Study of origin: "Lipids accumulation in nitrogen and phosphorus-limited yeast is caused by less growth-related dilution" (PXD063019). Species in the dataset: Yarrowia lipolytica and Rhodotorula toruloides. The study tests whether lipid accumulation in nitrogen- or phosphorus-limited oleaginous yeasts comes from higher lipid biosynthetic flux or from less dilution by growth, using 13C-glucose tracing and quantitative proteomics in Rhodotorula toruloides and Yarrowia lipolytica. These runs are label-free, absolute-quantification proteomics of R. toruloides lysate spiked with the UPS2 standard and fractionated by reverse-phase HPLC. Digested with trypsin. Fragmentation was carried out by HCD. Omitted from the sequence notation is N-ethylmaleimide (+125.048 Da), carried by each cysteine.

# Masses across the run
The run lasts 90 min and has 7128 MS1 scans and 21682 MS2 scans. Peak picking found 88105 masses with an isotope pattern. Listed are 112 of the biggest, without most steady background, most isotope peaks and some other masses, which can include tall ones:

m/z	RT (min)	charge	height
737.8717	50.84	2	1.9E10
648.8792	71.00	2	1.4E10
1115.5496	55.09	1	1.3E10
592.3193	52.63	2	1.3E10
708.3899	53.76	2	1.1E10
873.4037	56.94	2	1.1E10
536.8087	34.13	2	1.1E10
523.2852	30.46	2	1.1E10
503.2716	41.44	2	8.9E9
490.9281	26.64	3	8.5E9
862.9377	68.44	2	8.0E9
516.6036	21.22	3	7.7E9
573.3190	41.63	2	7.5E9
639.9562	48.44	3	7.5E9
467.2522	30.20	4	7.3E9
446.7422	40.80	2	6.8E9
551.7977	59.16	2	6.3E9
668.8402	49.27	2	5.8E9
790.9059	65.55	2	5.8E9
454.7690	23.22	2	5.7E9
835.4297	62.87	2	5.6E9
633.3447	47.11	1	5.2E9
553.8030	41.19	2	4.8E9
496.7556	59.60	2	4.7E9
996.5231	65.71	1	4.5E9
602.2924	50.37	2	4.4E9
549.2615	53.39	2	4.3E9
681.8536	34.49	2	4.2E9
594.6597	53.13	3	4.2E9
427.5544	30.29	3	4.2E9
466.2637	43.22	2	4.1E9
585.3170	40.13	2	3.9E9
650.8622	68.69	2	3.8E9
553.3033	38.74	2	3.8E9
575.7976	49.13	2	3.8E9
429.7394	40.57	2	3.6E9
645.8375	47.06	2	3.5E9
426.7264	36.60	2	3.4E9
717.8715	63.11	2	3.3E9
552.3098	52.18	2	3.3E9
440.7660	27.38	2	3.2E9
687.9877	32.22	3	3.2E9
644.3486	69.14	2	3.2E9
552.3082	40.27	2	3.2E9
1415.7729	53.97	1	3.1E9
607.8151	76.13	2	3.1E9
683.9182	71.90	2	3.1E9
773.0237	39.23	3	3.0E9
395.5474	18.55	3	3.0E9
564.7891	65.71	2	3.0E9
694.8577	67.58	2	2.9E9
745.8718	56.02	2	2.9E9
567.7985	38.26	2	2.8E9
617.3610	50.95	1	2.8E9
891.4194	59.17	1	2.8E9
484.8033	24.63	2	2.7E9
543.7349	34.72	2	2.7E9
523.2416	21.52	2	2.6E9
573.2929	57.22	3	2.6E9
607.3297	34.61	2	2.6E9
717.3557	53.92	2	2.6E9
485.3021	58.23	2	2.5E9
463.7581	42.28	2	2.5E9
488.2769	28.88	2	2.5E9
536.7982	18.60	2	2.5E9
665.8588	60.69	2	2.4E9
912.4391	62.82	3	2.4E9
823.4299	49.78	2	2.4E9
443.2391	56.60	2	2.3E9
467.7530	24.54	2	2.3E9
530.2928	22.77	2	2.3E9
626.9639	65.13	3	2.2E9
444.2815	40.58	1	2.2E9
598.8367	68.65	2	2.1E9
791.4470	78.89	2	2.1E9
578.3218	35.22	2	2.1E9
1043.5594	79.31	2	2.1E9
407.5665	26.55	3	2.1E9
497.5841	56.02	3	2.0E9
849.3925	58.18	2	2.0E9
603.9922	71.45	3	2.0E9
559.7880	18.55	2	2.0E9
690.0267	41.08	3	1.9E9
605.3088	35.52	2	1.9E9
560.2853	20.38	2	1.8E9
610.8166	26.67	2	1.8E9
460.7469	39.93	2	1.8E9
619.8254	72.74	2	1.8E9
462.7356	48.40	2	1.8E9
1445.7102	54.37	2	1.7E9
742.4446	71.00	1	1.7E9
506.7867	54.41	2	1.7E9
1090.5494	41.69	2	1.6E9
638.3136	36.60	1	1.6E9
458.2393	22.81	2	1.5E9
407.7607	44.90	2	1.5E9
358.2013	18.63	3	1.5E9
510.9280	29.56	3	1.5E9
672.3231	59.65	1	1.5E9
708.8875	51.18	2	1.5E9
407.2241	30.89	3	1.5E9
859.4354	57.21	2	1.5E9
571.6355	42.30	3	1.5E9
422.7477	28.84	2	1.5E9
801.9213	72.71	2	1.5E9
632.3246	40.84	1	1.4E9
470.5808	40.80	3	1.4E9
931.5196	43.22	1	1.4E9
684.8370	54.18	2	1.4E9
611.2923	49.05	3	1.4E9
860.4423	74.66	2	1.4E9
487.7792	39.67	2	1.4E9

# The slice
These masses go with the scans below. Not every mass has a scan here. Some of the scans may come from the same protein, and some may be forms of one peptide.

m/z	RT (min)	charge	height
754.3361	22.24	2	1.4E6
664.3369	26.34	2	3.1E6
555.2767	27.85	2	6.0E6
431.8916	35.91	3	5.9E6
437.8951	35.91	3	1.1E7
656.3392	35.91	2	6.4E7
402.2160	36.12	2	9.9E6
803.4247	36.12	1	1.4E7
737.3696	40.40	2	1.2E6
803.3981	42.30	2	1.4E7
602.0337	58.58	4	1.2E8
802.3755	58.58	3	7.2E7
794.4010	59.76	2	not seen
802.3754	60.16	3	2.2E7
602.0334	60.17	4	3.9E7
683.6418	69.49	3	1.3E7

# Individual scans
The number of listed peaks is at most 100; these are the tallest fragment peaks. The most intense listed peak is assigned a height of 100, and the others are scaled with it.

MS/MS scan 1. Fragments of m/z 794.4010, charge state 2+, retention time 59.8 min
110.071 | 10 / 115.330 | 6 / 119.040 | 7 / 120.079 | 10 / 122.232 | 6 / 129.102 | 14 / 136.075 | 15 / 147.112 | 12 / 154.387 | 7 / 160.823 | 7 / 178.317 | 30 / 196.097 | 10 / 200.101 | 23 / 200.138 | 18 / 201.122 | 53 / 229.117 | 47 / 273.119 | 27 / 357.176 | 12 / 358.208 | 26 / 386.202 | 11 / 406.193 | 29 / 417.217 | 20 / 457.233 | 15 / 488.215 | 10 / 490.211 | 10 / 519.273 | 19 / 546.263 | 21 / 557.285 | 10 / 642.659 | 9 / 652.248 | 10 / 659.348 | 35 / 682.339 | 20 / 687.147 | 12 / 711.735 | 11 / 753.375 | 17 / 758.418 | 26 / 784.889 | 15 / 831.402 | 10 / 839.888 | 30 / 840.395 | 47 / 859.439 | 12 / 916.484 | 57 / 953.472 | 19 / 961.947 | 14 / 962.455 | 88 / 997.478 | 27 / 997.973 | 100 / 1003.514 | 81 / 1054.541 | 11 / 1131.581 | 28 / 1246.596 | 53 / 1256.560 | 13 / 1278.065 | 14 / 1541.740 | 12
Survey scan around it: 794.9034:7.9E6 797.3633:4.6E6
Fragment matches: [(417.217, "y4"), (546.263, "y5 +E"), (659.348, "y6 +L"), (758.418, "y7 +V"), (916.484, "y9 +GT"), (1003.514, "y10 +S"), (1131.581, "y11 +Q"), (1246.596, "y12 +D"), (229.117, "b2 +DI"), (457.233, "b4 +LD"), (557.285, "y11-H2O++"), (201.122, "a2"), (273.119, "internal-QSG"), (357.176, "internal-LDQ")]
Assignment: DILDQSGTVLEGGQR [very high, 99%]
Protein: Proteophosphoglycan 5 (FGENESH: predicted gene_7.190, A0A0K3CDY4)

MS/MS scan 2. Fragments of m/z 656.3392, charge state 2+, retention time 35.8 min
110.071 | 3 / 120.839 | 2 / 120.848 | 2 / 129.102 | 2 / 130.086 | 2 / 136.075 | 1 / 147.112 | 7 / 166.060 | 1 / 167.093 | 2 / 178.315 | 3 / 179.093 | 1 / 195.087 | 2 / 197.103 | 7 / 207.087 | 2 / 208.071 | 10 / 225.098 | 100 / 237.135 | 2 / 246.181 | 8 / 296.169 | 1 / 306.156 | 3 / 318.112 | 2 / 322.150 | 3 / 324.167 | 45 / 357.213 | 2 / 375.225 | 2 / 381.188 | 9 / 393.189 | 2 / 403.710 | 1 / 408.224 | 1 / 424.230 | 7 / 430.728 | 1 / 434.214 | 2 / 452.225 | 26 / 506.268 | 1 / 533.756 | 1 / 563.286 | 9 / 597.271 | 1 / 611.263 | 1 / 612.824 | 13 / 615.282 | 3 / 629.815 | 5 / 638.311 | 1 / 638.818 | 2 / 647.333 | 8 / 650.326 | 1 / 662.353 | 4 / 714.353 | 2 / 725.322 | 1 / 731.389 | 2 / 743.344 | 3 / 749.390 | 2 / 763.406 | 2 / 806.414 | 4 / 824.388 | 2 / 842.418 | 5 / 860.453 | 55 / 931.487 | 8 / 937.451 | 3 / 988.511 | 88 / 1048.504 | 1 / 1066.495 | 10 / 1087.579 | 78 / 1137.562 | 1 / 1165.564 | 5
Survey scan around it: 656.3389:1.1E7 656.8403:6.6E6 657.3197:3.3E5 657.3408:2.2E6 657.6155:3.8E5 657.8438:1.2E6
Fragment matches: [(147.112, "y1 +K"), (246.181, "y2 +V"), (375.225, "y3 +E"), (506.268, "y4 +M"), (563.286, "y5 +G"), (662.353, "y6 +V"), (763.406, "y7 +T"), (860.453, "y8 +P"), (430.728, "y8++"), (931.487, "y9 +A"), (988.511, "y10 +G"), (1087.579, "y11 +V"), (612.824, "y12++ +H"), (225.098, "b2 +SH"), (324.167, "b3 +V"), (381.188, "b4 +G"), (452.225, "b5 +A"), (650.326, "b7 +PT"), (749.390, "b8 +V"), (806.414, "b9 +G"), (403.710, "b9++"), (937.451, "b10 +M"), (1066.495, "b11 +E"), (533.756, "b11++"), (1165.564, "b12 +V"), (129.102, "y1-H2O"), (130.086, "y1-NH3"), (357.213, "y3-H2O"), (207.087, "b2-H2O"), (306.156, "b3-H2O"), (434.214, "b5-H2O"), (731.389, "b8-H2O"), (197.103, "a2"), (296.169, "a3"), (424.230, "a5"), (647.333, "p-H2O++"), (237.135, "internal-HV"), (318.112, "internal-GME"), (615.282, "internal-PTVGME"), (110.071, "imm. H")]
Assignment: SHVGAPTVGMEVK [very high, 99%]
Protein: Proteophosphoglycan 5 (FGENESH: predicted gene_7.190, A0A0K3CDY4)

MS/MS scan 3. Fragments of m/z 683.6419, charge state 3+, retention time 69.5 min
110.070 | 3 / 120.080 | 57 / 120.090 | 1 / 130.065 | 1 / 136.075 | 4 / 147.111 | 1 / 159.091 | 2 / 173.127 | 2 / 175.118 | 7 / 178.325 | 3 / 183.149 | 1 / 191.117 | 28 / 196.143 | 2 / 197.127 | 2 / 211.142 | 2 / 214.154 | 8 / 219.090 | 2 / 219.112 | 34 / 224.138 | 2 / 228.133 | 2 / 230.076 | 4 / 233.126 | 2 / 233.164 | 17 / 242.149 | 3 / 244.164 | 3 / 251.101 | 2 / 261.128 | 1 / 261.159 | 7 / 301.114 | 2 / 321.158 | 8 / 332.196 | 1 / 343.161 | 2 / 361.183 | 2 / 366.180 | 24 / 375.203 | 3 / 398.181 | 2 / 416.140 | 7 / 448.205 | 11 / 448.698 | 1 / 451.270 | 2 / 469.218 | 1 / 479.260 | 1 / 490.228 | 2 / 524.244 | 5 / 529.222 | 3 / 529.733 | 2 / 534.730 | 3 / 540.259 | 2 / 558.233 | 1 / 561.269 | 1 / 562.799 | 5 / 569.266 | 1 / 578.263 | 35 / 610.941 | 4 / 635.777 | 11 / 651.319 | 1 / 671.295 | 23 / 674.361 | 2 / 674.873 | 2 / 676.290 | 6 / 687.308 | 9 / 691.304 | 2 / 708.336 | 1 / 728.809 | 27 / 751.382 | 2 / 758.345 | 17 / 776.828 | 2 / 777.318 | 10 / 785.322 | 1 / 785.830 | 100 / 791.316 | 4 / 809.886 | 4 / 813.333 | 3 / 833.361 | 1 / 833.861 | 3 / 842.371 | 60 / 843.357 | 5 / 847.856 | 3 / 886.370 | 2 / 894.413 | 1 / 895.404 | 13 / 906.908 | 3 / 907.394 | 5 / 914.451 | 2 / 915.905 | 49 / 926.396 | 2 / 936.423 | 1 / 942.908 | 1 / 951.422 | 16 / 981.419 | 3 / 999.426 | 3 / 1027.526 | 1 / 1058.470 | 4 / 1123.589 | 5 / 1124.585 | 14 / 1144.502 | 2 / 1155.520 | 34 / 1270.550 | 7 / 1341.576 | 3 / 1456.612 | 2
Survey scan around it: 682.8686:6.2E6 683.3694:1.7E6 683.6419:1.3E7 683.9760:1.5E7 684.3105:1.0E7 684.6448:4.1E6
Fragment matches: [(175.118, "y1 +R"), (361.183, "y3 +AD"), (524.244, "y4 +Y"), (687.308, "y5 +Y"), (758.345, "y6 +A"), (895.404, "y7 +H"), (448.205, "y7++"), (1058.470, "y8 +Y"), (529.733, "y8++"), (1155.520, "y9 +P"), (578.263, "y9++"), (1270.550, "y10 +D"), (635.777, "y10++"), (1341.576, "y11 +A"), (671.295, "y11++"), (1456.612, "y12 +D"), (728.809, "y12++"), (785.830, "y13++ +N"), (842.371, "y14++ +L"), (915.905, "y15++ +F"), (610.941, "y15+++"), (951.422, "y16++ +A"), (219.112, "b2 +FA"), (366.180, "b3 +F"), (479.260, "b4 +L"), (708.336, "b6 +ND"), (776.828, "y13-H2O++"), (777.318, "y13-NH3++"), (833.361, "y14-H2O++"), (833.861, "y14-NH3++"), (906.908, "y15-H2O++"), (907.394, "y15-NH3++"), (942.908, "y16-NH3++"), (691.304, "b6-NH3"), (191.117, "a2"), (451.270, "a4"), (228.133, "internal-LN"), (230.076, "internal-ND"), (233.164, "internal-FL-CO"), (261.159, "internal-FL"), (301.114, "internal-NDA"), (332.196, "internal-AFL"), (343.161, "internal-LND"), (375.203, "internal-FLN"), (398.181, "internal-PYH"), (416.140, "internal-NDAD"), (469.218, "internal-PYHA"), (490.228, "internal-FLND"), (110.070, "imm. H"), (120.080, "imm. F"), (136.075, "imm. Y")]
Assignment: FAFLNDADPYHAYYADR [very high, 99%]
Protein: Pre-mRNA splicing factor (FGENESH: predicted gene_1.308, A0A0K3C713)

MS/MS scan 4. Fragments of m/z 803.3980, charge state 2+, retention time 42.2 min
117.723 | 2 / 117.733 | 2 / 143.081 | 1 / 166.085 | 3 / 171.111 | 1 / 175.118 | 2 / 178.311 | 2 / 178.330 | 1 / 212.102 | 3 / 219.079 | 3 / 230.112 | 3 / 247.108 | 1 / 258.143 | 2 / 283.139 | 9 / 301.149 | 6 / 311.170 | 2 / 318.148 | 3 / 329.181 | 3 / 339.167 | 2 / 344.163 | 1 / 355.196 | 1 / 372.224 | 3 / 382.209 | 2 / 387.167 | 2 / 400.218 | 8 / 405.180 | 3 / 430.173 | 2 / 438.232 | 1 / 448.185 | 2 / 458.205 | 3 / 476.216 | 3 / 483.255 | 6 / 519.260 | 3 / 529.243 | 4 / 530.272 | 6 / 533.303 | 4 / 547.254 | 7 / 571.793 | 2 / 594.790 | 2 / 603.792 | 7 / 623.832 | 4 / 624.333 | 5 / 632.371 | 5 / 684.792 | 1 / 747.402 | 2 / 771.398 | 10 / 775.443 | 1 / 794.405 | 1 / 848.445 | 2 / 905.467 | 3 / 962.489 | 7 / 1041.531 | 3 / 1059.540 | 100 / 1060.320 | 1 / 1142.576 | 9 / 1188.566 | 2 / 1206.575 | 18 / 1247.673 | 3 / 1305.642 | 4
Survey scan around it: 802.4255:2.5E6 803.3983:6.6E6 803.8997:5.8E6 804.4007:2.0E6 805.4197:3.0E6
Fragment matches: [(175.118, "y1 +R"), (533.303, "y5"), (632.371, "y6 +V"), (747.402, "y7 +D"), (848.445, "y8 +T"), (905.467, "y9 +G"), (962.489, "y10 +G"), (1059.540, "y11 +P"), (530.272, "y11++"), (1206.575, "y12 +M(ox)"), (603.792, "y12++"), (1305.642, "y13 +V"), (143.081, "b2 +AA"), (230.112, "b3 +S"), (301.149, "b4 +A"), (400.218, "b5 +V"), (547.254, "b6 +M(ox)"), (1041.531, "y11-H2O"), (1142.576, "y12-CH4SO"), (1188.566, "y12-H2O"), (571.793, "y12-CH4SO++"), (594.790, "y12-H2O++"), (212.102, "b3-H2O"), (283.139, "b4-H2O"), (382.209, "b5-H2O"), (483.255, "b6-CH4SO"), (529.243, "b6-H2O"), (372.224, "a5"), (519.260, "a6"), (771.398, "p-CH4SO++"), (171.111, "internal-AV"), (247.108, "internal-VM(ox)"), (258.143, "internal-SAV"), (318.148, "internal-AVM(ox)"), (329.181, "internal-ASAV"), (344.163, "internal-VM(ox)P"), (405.180, "internal-SAVM(ox)")]
Assignment: AASAVM(ox)PGGTDVSASLR [very high, 99%]
Protein: Pre-mRNA splicing factor (FGENESH: predicted gene_1.308, A0A0K3C713)

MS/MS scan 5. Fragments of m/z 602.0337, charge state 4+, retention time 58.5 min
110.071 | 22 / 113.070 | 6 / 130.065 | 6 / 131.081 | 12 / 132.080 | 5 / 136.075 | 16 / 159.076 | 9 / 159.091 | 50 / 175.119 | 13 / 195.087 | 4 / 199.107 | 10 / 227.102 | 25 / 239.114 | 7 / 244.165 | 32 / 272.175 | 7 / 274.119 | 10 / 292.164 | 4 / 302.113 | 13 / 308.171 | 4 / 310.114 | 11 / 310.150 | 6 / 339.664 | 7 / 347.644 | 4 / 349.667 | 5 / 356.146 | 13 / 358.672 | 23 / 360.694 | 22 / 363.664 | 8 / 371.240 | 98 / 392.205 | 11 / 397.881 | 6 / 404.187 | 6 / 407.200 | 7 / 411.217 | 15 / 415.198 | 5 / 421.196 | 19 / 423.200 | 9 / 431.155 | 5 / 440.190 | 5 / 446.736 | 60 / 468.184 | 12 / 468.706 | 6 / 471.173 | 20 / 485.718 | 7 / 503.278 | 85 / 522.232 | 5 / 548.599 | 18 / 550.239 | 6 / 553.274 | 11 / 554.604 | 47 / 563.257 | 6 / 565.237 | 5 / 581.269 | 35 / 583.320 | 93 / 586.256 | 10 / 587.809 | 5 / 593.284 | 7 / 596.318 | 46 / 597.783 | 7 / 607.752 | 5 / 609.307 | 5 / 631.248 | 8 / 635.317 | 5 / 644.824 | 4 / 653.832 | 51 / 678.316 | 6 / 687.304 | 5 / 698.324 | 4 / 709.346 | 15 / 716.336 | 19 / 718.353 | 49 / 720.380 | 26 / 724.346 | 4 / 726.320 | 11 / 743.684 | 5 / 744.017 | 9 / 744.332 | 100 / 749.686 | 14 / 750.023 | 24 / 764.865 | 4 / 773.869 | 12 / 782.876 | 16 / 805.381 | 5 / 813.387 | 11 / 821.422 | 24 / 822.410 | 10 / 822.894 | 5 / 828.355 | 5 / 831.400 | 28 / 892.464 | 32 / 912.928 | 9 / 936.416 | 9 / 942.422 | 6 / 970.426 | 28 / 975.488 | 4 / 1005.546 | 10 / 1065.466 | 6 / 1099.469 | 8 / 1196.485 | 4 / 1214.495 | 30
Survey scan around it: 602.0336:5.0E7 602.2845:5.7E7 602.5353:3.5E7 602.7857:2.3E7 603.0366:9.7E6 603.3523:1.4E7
Fragment matches: [(175.119, "y1 +R"), (371.240, "y3 +PV"), (583.320, "y5 +PD"), (292.164, "y5++"), (720.380, "y6 +H"), (360.694, "y6++"), (821.422, "y7 +T"), (411.217, "y7++"), (892.464, "y8 +A"), (446.736, "y8++"), (1005.546, "y9 +L"), (503.278, "y9++"), (596.318, "y10++ +W"), (397.881, "y10+++"), (653.832, "y11++ +D"), (718.353, "y12++ +E"), (782.876, "y13++ +E"), (831.400, "y14++ +P"), (554.604, "y14+++"), (912.928, "y15++ +Y"), (749.686, "y19+++"), (159.076, "b2 +GT"), (468.184, "b5 +DGH"), (581.269, "b6 +I"), (744.332, "b7 +Y"), (421.196, "b8++ +P"), (970.426, "b9 +E"), (485.718, "b9++"), (1099.469, "b10 +E"), (550.239, "b10++"), (1214.495, "b11 +D"), (607.752, "b11++"), (587.809, "y10-NH3++"), (644.824, "y11-H2O++"), (709.346, "y12-H2O++"), (773.869, "y13-H2O++"), (822.894, "y14-NH3++"), (563.257, "b6-H2O"), (726.320, "b7-H2O"), (363.664, "b7-H2O++"), (1196.485, "b11-H2O"), (131.081, "a2"), (440.190, "a5"), (553.274, "a6"), (716.336, "a7"), (597.783, "p-NH3++++"), (195.087, "internal-GH"), (199.107, "internal-PE-CO"), (227.102, "internal-PE"), (239.114, "internal-TH"), (274.119, "internal-DW-CO"), (302.113, "internal-DW"), (308.171, "internal-GHI"), (310.114, "internal-DGH"), (310.150, "internal-ATH"), (356.146, "internal-PEE"), (415.198, "internal-DWL"), (423.200, "internal-DGHI"), (431.155, "internal-EDW"), (471.173, "internal-PEED"), (110.071, "imm. H"), (136.075, "imm. Y"), (159.091, "imm. W"), (750.023, "y19+++ isotope")]
Assignment: GTDGHIYPEEDWLATHPDPVR [very high, 99%]
Protein: Pre-mRNA splicing factor (FGENESH: predicted gene_1.308, A0A0K3C713)

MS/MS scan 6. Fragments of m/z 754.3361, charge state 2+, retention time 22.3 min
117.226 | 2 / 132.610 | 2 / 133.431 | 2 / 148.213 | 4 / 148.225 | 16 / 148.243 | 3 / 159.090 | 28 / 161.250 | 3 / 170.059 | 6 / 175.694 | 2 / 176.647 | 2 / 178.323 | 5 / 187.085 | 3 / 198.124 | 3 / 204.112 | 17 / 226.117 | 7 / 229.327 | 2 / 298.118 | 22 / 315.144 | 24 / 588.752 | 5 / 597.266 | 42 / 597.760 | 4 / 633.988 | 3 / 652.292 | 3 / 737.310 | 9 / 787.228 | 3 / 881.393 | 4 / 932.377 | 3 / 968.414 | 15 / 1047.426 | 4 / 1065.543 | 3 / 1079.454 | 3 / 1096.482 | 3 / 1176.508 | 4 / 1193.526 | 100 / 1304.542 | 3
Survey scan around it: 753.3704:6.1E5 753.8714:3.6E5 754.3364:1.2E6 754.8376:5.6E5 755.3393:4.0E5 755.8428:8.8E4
Fragment matches: [(881.393, "y8"), (968.414, "y9 +S"), (1096.482, "y10 +Q"), (1193.526, "y11 +P"), (597.266, "y11++"), (315.144, "b2 +WQ"), (1079.454, "y10-NH3"), (1176.508, "y11-NH3"), (588.752, "y11-NH3++"), (1304.542, "y12-NH3"), (652.292, "y12-H2O++"), (298.118, "b2-NH3"), (198.124, "internal-QP-CO"), (226.117, "internal-QP"), (159.090, "imm. W")]
Assignment: WQPQSSTESTNDK [high, 90%]
Protein: BY PROTMAP: gi|472585147|gb|EMS22713.1| protein of gelsolin famlily [Rhodosporidium toruloides NP11] gi|647400088|emb|CDR45193.1| RHTO0S10e06546g1_1 [Rhodosporidium toruloides] (FGENESH: predicted gene_6.133, A0A0K3CFR5)

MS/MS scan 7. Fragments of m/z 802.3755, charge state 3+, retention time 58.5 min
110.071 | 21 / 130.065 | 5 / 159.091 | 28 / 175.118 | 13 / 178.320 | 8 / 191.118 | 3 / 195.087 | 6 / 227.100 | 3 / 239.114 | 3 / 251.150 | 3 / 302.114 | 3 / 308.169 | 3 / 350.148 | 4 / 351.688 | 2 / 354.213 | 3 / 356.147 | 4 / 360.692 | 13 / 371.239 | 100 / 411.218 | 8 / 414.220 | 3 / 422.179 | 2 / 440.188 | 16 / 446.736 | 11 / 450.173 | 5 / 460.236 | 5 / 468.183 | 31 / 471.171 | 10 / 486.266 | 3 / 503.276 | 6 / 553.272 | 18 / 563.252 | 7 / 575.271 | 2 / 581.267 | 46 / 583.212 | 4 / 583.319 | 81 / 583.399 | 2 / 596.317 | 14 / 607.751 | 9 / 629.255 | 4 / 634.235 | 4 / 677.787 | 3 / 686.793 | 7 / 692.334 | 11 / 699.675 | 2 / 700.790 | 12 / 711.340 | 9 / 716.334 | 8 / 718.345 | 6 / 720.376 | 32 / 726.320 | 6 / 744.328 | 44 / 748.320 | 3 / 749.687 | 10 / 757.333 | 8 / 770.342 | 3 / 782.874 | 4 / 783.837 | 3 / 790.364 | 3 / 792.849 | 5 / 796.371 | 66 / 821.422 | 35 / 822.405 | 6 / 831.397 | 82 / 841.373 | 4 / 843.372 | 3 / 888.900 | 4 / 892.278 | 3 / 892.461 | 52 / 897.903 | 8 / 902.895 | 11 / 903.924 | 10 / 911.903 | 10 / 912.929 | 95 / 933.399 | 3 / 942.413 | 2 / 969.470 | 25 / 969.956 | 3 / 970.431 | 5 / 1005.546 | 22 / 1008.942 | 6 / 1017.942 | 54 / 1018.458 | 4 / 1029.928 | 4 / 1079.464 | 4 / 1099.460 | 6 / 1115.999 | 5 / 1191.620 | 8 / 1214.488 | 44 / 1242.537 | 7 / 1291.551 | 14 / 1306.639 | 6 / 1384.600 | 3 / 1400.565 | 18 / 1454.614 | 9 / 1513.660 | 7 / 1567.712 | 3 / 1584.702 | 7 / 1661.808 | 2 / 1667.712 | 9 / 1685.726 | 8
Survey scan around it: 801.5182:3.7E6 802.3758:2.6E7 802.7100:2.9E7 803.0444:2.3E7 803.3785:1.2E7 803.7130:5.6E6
Same neutral mass as scan 5, in a different charge state and at about the same time. Shared peaks include scan 5's y9, y9++, y10++, y12++, y13++, y14++, y15++ and y19+++.
Fragment matches: [(175.118, "y1 +R"), (371.239, "y3 +PV"), (486.266, "y4 +D"), (583.319, "y5 +P"), (720.376, "y6 +H"), (360.692, "y6++"), (821.422, "y7 +T"), (411.218, "y7++"), (892.461, "y8 +A"), (446.736, "y8++"), (1005.546, "y9 +L"), (503.276, "y9++"), (1191.620, "y10 +W"), (596.317, "y10++"), (1306.639, "y11 +D"), (718.345, "y12++ +E"), (782.874, "y13++ +E"), (1661.808, "y14 +P"), (831.397, "y14++"), (912.929, "y15++ +Y"), (969.470, "y16++ +I"), (711.340, "y18+++ +GH"), (749.687, "y19+++ +D"), (468.183, "b5"), (581.267, "b6 +I"), (744.328, "b7 +Y"), (841.373, "b8 +P"), (970.431, "b9 +E"), (1099.460, "b10 +E"), (1214.488, "b11 +D"), (607.751, "b11++"), (1400.565, "b12 +W"), (700.790, "b12++"), (1513.660, "b13 +L"), (757.333, "b13++"), (1584.702, "b14 +A"), (792.849, "b14++"), (1685.726, "b15 +T"), (843.372, "b15++"), (911.903, "b16++ +H"), (1017.942, "b18++ +PD"), (1115.999, "b20++ +PV"), (354.213, "y3-NH3"), (351.688, "y6-H2O++"), (903.924, "y15-H2O++"), (450.173, "b5-H2O"), (563.252, "b6-H2O"), (726.320, "b7-H2O"), (748.320, "b13-H2O++"), (783.837, "b14-H2O++"), (1667.712, "b15-H2O"), (902.895, "b16-H2O++"), (1008.942, "b18-H2O++"), (440.188, "a5"), (553.272, "a6"), (716.334, "a7"), (796.371, "p-H2O+++"), (195.087, "internal-GH"), (227.100, "internal-PE"), (239.114, "internal-TH"), (251.150, "internal-HI"), (302.114, "internal-DW"), (308.169, "internal-GHI"), (350.148, "internal-HPD"), (356.147, "internal-PEE"), (471.171, "internal-PEED"), (110.071, "imm. H"), (159.091, "imm. W")]
Assignment: GTDGHIYPEEDWLATHPDPVR [very high, 99%]
Protein: Pre-mRNA splicing factor (FGENESH: predicted gene_1.308, A0A0K3C713)

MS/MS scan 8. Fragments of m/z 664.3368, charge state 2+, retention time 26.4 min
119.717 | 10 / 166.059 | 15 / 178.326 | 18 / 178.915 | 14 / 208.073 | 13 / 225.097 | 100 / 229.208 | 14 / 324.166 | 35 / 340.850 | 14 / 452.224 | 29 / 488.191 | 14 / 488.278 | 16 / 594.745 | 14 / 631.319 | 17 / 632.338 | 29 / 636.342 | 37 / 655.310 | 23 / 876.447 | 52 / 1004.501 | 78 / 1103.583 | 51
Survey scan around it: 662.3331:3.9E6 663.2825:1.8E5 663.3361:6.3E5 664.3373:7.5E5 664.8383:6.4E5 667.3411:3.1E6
Relative to scan 2, this peptide measures about 16.00 Da heavier. Shared peaks include scan 2's b2, b3 and b5. Moved by the same mass: scan 2's y8 to 876.447, y10 to 1004.501, y11 to 1103.583.
Fragment matches: [(876.447, "y8"), (1004.501, "y10 +GA"), (1103.583, "y11 +V"), (225.097, "b2 +SH"), (324.166, "b3 +V"), (452.224, "b5 +GA"), (632.338, "p-CH4SO++")]
Assignment: SHVGAPTVGM(ox)EVK [high, 90%]
Protein: Proteophosphoglycan 5 (FGENESH: predicted gene_7.190, A0A0K3CDY4)

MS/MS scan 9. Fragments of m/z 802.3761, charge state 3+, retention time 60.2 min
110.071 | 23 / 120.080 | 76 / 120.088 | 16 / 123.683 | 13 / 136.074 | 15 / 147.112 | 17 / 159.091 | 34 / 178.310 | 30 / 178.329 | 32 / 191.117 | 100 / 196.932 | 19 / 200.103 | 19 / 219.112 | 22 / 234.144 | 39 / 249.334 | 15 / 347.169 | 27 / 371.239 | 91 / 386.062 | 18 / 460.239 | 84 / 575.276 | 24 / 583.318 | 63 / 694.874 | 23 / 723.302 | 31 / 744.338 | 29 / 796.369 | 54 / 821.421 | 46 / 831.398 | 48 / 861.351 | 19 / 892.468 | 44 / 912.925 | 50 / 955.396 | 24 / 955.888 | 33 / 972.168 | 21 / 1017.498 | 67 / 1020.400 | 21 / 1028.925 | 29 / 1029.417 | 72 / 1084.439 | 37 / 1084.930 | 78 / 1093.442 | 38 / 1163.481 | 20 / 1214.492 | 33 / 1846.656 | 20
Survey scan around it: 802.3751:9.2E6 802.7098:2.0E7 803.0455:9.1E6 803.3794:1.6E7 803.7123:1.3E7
The same neutral mass as scan 5, in a different charge state, but 2 min later. The peaks in common include that scan's b7, b11, y3, y5, y7, y8, y14++ and y15++.
Fragment matches: [(371.239, "y3 +PVR"), (583.318, "y5 +PD"), (821.421, "y7 +TH"), (892.468, "y8 +A"), (831.398, "y14++"), (912.925, "y15++ +Y"), (744.338, "b7"), (1214.492, "b11"), (796.369, "p-H2O+++"), (110.071, "imm. H"), (136.074, "imm. Y"), (159.091, "imm. W")]
Assignment: GTDGHIYPEEDWLATHPDPVR [high, 90%]
Protein: Pre-mRNA splicing factor (FGENESH: predicted gene_1.308, A0A0K3C713)

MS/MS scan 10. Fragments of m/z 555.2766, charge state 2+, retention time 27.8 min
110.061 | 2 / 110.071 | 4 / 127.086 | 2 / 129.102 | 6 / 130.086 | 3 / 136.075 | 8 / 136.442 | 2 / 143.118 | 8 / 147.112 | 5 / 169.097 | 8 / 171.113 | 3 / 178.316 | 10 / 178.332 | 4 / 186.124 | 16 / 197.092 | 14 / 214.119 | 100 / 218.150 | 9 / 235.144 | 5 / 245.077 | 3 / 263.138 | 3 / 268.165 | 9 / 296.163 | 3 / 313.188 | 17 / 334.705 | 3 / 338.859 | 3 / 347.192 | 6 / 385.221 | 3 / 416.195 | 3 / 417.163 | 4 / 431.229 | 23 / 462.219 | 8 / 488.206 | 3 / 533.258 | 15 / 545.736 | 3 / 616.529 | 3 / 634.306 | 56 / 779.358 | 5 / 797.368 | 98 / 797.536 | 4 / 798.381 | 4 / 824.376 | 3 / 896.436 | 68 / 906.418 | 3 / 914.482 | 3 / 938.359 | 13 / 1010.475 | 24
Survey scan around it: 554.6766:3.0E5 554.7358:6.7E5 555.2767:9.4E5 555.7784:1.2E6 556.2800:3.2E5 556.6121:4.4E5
Fragment matches: [(147.112, "y1 +K"), (218.150, "y2 +A"), (347.192, "y3 +E"), (462.219, "y4 +D"), (533.258, "y5 +A"), (634.306, "y6 +T"), (797.368, "y7 +Y"), (896.436, "y8 +V"), (1010.475, "y9 +N"), (214.119, "b2 +VN"), (313.188, "b3 +V"), (129.102, "y1-H2O"), (130.086, "y1-NH3"), (779.358, "y7-H2O"), (197.092, "b2-NH3"), (296.163, "b3-NH3"), (186.124, "a2"), (235.144, "internal-VY-CO"), (245.077, "internal-DE"), (263.138, "internal-VY"), (417.163, "internal-TADE"), (136.075, "imm. Y")]
Assignment: VNVYTADEAK [very high, 99%]
Protein: BY PROTMAP: gi|472585147|gb|EMS22713.1| protein of gelsolin famlily [Rhodosporidium toruloides NP11] gi|647400088|emb|CDR45193.1| RHTO0S10e06546g1_1 [Rhodosporidium toruloides] (FGENESH: predicted gene_6.133, A0A0K3CFR5)

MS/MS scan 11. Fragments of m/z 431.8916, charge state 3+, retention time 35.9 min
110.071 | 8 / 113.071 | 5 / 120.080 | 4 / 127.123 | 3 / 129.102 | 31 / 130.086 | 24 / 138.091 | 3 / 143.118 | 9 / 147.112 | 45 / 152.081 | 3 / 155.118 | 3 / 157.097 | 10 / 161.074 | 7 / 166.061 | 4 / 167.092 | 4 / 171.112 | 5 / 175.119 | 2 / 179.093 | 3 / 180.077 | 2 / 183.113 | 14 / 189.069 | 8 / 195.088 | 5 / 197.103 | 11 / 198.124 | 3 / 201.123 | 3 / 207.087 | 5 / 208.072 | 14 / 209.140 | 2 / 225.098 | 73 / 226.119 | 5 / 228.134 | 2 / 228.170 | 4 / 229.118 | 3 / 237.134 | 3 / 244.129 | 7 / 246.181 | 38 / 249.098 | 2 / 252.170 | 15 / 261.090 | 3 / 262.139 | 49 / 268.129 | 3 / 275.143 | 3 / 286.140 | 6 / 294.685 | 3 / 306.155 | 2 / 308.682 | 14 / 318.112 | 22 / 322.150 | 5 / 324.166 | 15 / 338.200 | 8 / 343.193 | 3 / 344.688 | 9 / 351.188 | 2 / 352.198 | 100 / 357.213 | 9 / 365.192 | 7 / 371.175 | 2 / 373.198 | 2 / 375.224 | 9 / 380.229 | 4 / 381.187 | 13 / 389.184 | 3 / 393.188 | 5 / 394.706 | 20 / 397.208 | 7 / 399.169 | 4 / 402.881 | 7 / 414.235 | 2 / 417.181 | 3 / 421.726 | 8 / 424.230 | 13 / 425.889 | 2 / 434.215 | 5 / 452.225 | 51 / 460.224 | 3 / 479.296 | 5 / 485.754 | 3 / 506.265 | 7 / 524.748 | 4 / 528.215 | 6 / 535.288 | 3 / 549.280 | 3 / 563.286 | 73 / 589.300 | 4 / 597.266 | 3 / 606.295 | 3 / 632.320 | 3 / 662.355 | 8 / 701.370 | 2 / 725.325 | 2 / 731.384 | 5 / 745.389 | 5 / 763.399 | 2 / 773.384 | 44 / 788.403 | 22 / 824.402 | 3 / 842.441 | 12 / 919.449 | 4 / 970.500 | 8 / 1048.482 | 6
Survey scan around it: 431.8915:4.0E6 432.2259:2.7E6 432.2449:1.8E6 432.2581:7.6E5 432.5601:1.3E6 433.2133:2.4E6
Against scan 2, this peptide measures about 18.01 Da lighter. Shared peaks include that scan's b4, b5, y1, y2, y3, y4, y5 and y6. Shifted by that mass, divided by the ion's charge: scan 2's b7 to 632.320, b8 to 731.384, b9 to 788.403, b9++ to 394.706, b10 to 919.449.
Fragment matches: [(147.112, "y1 +K"), (246.181, "y2 +V"), (375.224, "y3 +E"), (506.265, "y4 +M"), (563.286, "y5 +G"), (662.355, "y6 +V"), (745.389, "y7 +T(-h2o)"), (373.198, "y7++"), (842.441, "y8 +P"), (421.726, "y8++"), (970.500, "y10 +GA"), (485.754, "y10++"), (535.288, "y11++ +V"), (402.881, "y12+++ +H"), (225.098, "b2 +SH"), (324.166, "b3 +V"), (381.187, "b4 +G"), (452.225, "b5 +A"), (549.280, "b6 +P"), (275.143, "b6++"), (632.320, "b7 +T(-h2o)"), (731.384, "b8 +V"), (788.403, "b9 +G"), (394.706, "b9++"), (919.449, "b10 +M"), (460.224, "b10++"), (1048.482, "b11 +E"), (524.748, "b11++"), (129.102, "y1-H2O"), (130.086, "y1-NH3"), (228.170, "y2-H2O"), (357.213, "y3-H2O"), (207.087, "b2-H2O"), (306.155, "b3-H2O"), (434.215, "b5-H2O"), (197.103, "a2"), (424.230, "a5"), (425.889, "p-H2O+++"), (155.118, "internal-T(-h2o)V-CO"), (157.097, "internal-VG"), (161.074, "internal-GM-CO"), (183.113, "internal-T(-h2o)V"), (189.069, "internal-GM"), (201.123, "internal-EV-CO"), (209.140, "internal-HV-CO"), (226.119, "internal-GAP"), (228.134, "internal-VGA"), (229.118, "internal-EV"), (237.134, "internal-HV"), (261.090, "internal-ME"), (318.112, "internal-GME"), (365.192, "internal-HVGA"), (371.175, "internal-T(-h2o)VGM"), (417.181, "internal-VGME"), (597.266, "internal-PT(-h2o)VGME"), (110.071, "imm. H")]
Assignment: SHVGAPT(-h2o)VGMEVK [high, 90%]
Protein: Proteophosphoglycan 5 (FGENESH: predicted gene_7.190, A0A0K3CDY4)

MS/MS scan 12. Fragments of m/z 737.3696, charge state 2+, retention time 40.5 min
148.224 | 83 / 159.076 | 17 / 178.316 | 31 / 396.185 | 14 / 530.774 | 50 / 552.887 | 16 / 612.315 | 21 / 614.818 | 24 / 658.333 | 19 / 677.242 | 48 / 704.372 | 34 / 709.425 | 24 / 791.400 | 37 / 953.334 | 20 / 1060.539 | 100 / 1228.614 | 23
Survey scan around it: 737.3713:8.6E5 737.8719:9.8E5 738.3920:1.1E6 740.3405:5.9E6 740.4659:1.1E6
Fragment matches: [(704.372, "y6"), (791.400, "y7 +S"), (1060.539, "y10 +PTA"), (530.774, "y10++"), (1228.614, "y12 +PA"), (614.818, "y12++"), (658.333, "y13++ +S"), (159.076, "b2 +SA"), (396.185, "b5-H2O")]
Assignment: SASPAPTASPSFTPR [high, 90%]
Protein: BY PROTMAP: gi|472585147|gb|EMS22713.1| protein of gelsolin famlily [Rhodosporidium toruloides NP11] gi|647400088|emb|CDR45193.1| RHTO0S10e06546g1_1 [Rhodosporidium toruloides] (FGENESH: predicted gene_6.133, A0A0K3CFR5)

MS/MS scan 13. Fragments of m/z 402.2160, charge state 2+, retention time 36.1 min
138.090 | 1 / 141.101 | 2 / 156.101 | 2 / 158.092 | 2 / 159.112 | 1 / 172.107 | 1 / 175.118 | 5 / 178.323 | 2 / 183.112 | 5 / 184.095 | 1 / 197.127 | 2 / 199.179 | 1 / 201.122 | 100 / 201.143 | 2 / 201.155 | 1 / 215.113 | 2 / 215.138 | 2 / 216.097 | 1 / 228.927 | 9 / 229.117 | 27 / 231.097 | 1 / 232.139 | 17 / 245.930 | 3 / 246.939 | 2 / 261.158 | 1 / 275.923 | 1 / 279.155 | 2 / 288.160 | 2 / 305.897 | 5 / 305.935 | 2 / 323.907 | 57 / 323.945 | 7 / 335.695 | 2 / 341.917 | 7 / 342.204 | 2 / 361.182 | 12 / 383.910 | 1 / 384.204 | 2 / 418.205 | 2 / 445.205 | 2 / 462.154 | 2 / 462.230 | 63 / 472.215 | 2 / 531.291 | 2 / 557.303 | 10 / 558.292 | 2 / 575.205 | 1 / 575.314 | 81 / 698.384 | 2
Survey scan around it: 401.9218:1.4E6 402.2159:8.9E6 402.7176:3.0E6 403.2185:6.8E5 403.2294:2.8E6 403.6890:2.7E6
Fragment matches: [(175.118, "y1 +R"), (232.139, "y2 +G"), (361.182, "y3 +E"), (462.230, "y4 +T"), (575.314, "y5 +L"), (288.160, "y5++"), (229.117, "b2 +DL"), (342.204, "b3 +L"), (158.092, "y1-NH3"), (215.113, "y2-NH3"), (445.205, "y4-NH3"), (557.303, "y5-H2O"), (558.292, "y5-NH3"), (279.155, "y5-H2O++"), (335.695, "y6-H2O++"), (201.122, "a2"), (197.127, "internal-LT-H2O"), (215.138, "internal-LT"), (231.097, "internal-TE")]
Assignment: DLLTEGR [high, 85%] / something else [very low, 15%]
Protein: Proteophosphoglycan 5 (FGENESH: predicted gene_7.190, A0A0K3CDY4)

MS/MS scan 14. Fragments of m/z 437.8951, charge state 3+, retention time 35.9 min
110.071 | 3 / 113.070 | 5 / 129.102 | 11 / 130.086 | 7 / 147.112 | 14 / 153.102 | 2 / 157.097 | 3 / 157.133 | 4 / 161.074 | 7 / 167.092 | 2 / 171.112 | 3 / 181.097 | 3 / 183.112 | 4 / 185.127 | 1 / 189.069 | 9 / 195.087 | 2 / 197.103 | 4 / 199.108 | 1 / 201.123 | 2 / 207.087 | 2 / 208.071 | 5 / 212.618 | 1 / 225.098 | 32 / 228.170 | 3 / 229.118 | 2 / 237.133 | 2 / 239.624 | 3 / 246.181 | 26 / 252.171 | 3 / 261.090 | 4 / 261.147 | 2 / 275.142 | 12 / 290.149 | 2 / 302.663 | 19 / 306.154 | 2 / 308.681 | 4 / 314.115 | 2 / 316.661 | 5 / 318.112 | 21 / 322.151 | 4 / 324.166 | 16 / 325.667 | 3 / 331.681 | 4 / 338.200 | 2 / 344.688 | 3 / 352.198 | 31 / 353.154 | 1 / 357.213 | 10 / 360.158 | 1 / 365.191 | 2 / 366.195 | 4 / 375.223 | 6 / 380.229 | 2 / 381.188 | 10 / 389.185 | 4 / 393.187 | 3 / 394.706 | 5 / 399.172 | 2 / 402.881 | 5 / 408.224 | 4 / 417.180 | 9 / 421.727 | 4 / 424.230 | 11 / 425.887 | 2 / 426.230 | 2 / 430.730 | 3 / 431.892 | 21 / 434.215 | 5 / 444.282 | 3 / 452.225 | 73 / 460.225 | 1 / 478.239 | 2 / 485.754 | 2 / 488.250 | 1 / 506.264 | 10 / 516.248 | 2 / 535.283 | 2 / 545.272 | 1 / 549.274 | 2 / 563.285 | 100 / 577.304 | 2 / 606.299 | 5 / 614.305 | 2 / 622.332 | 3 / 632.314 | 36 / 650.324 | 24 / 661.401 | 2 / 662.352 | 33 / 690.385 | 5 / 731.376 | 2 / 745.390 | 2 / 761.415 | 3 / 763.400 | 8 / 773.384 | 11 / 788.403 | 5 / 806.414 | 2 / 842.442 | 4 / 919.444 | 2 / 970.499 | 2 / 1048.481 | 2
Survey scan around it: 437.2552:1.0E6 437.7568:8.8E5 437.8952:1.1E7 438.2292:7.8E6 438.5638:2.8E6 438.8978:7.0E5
Same neutral mass as scan 2, in a different charge state and at about the same time. Shared peaks include scan 2's y1, y2, y3, y4, y5, y6, y7 and y8++.
Fragment matches: [(147.112, "y1 +K"), (246.181, "y2 +V"), (375.223, "y3 +E"), (506.264, "y4 +M"), (563.285, "y5 +G"), (662.352, "y6 +V"), (331.681, "y6++"), (763.400, "y7 +T"), (430.730, "y8++ +P"), (225.098, "b2 +SH"), (324.166, "b3 +V"), (381.188, "b4 +G"), (452.225, "b5 +A"), (549.274, "b6 +P"), (275.142, "b6++"), (650.324, "b7 +T"), (325.667, "b7++"), (806.414, "b9 +VG"), (129.102, "y1-H2O"), (130.086, "y1-NH3"), (228.170, "y2-H2O"), (357.213, "y3-H2O"), (488.250, "y4-H2O"), (545.272, "y5-H2O"), (745.390, "y7-H2O"), (842.442, "y8-H2O"), (421.727, "y8-H2O++"), (970.499, "y10-H2O"), (485.754, "y10-H2O++"), (535.283, "y11-H2O++"), (207.087, "b2-H2O"), (306.154, "b3-H2O"), (434.215, "b5-H2O"), (632.314, "b7-H2O"), (316.661, "b7-H2O++"), (731.376, "b8-H2O"), (366.195, "b8-H2O++"), (788.403, "b9-H2O"), (394.706, "b9-H2O++"), (919.444, "b10-H2O"), (460.225, "b10-H2O++"), (1048.481, "b11-H2O"), (197.103, "a2"), (424.230, "a5"), (622.332, "a7"), (431.892, "p-H2O+++"), (157.097, "internal-VG"), (161.074, "internal-GM-CO"), (171.112, "internal-PT-CO"), (181.097, "internal-PT-H2O"), (183.112, "internal-TV-H2O"), (189.069, "internal-GM"), (199.108, "internal-PT"), (201.123, "internal-TV"), (229.118, "internal-EV"), (237.133, "internal-HV"), (261.090, "internal-ME"), (318.112, "internal-GME"), (360.158, "internal-MEV"), (365.191, "internal-HVGA"), (389.185, "internal-TVGM"), (417.180, "internal-VGME"), (110.071, "imm. H")]
Assignment: SHVGAPTVGMEVK [very high, 99%]
Protein: Proteophosphoglycan 5 (FGENESH: predicted gene_7.190, A0A0K3CDY4)

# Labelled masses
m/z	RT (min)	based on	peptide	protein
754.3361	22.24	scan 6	WQPQSSTESTNDK	BY PROTMAP: gi|472585147|gb|EMS22713.1| protein of gelsolin famlily [Rhodosporidium toruloides NP11] gi|647400088|emb|CDR45193.1| RHTO0S10e06546g1_1 [Rhodosporidium toruloides] (A0A0K3CFR5)
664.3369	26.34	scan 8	SHVGAPTVGM(ox)EVK	Proteophosphoglycan 5 (A0A0K3CDY4)
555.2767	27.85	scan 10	VNVYTADEAK	BY PROTMAP: gi|472585147|gb|EMS22713.1| protein of gelsolin famlily [Rhodosporidium toruloides NP11] gi|647400088|emb|CDR45193.1| RHTO0S10e06546g1_1 [Rhodosporidium toruloides] (A0A0K3CFR5)
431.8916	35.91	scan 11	SHVGAPT(-h2o)VGMEVK	Proteophosphoglycan 5 (A0A0K3CDY4)
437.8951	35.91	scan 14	SHVGAPTVGMEVK	Proteophosphoglycan 5 (A0A0K3CDY4)
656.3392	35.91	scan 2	SHVGAPTVGMEVK	Proteophosphoglycan 5 (A0A0K3CDY4)
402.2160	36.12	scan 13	DLLTEGR	Proteophosphoglycan 5 (A0A0K3CDY4)
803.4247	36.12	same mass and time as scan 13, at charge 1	DLLTEGR	Proteophosphoglycan 5 (A0A0K3CDY4)
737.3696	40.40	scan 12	SASPAPTASPSFTPR	BY PROTMAP: gi|472585147|gb|EMS22713.1| protein of gelsolin famlily [Rhodosporidium toruloides NP11] gi|647400088|emb|CDR45193.1| RHTO0S10e06546g1_1 [Rhodosporidium toruloides] (A0A0K3CFR5)
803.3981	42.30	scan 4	AASAVM(ox)PGGTDVSASLR	Pre-mRNA splicing factor (A0A0K3C713)
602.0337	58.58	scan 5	GTDGHIYPEEDWLATHPDPVR	Pre-mRNA splicing factor (A0A0K3C713)
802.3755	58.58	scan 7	GTDGHIYPEEDWLATHPDPVR	Pre-mRNA splicing factor (A0A0K3C713)
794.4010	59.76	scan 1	DILDQSGTVLEGGQR	Proteophosphoglycan 5 (A0A0K3CDY4)
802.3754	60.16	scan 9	GTDGHIYPEEDWLATHPDPVR	Pre-mRNA splicing factor (A0A0K3C713)
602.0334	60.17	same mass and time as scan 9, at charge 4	GTDGHIYPEEDWLATHPDPVR	Pre-mRNA splicing factor (A0A0K3C713)
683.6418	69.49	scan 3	FAFLNDADPYHAYYADR	Pre-mRNA splicing factor (A0A0K3C713)

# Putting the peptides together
- Scans 1, 2, 8, 11, 13 and 14: 3 peptides of Proteophosphoglycan 5 (FGENESH: predicted gene_7.190, A0A0K3CDY4). These scans cover residues 77-91, 193-199 and 447-459 of its 538 residues.
- Scans 3, 4, 5, 7 and 9: 3 peptides of Pre-mRNA splicing factor (FGENESH: predicted gene_1.308, A0A0K3C713). These scans cover residues 52-68, 400-416 and 625-645 of its 728 residues.
- Scans 6, 10 and 12: 3 peptides of BY PROTMAP: gi|472585147|gb|EMS22713.1| protein of gelsolin famlily [Rhodosporidium toruloides NP11] gi|647400088|emb|CDR45193.1| RHTO0S10e06546g1_1 [Rhodosporidium toruloides] (FGENESH: predicted gene_6.133, A0A0K3CFR5). These scans cover residues 233-245, 521-535 and 1056-1065 of its 1070 residues.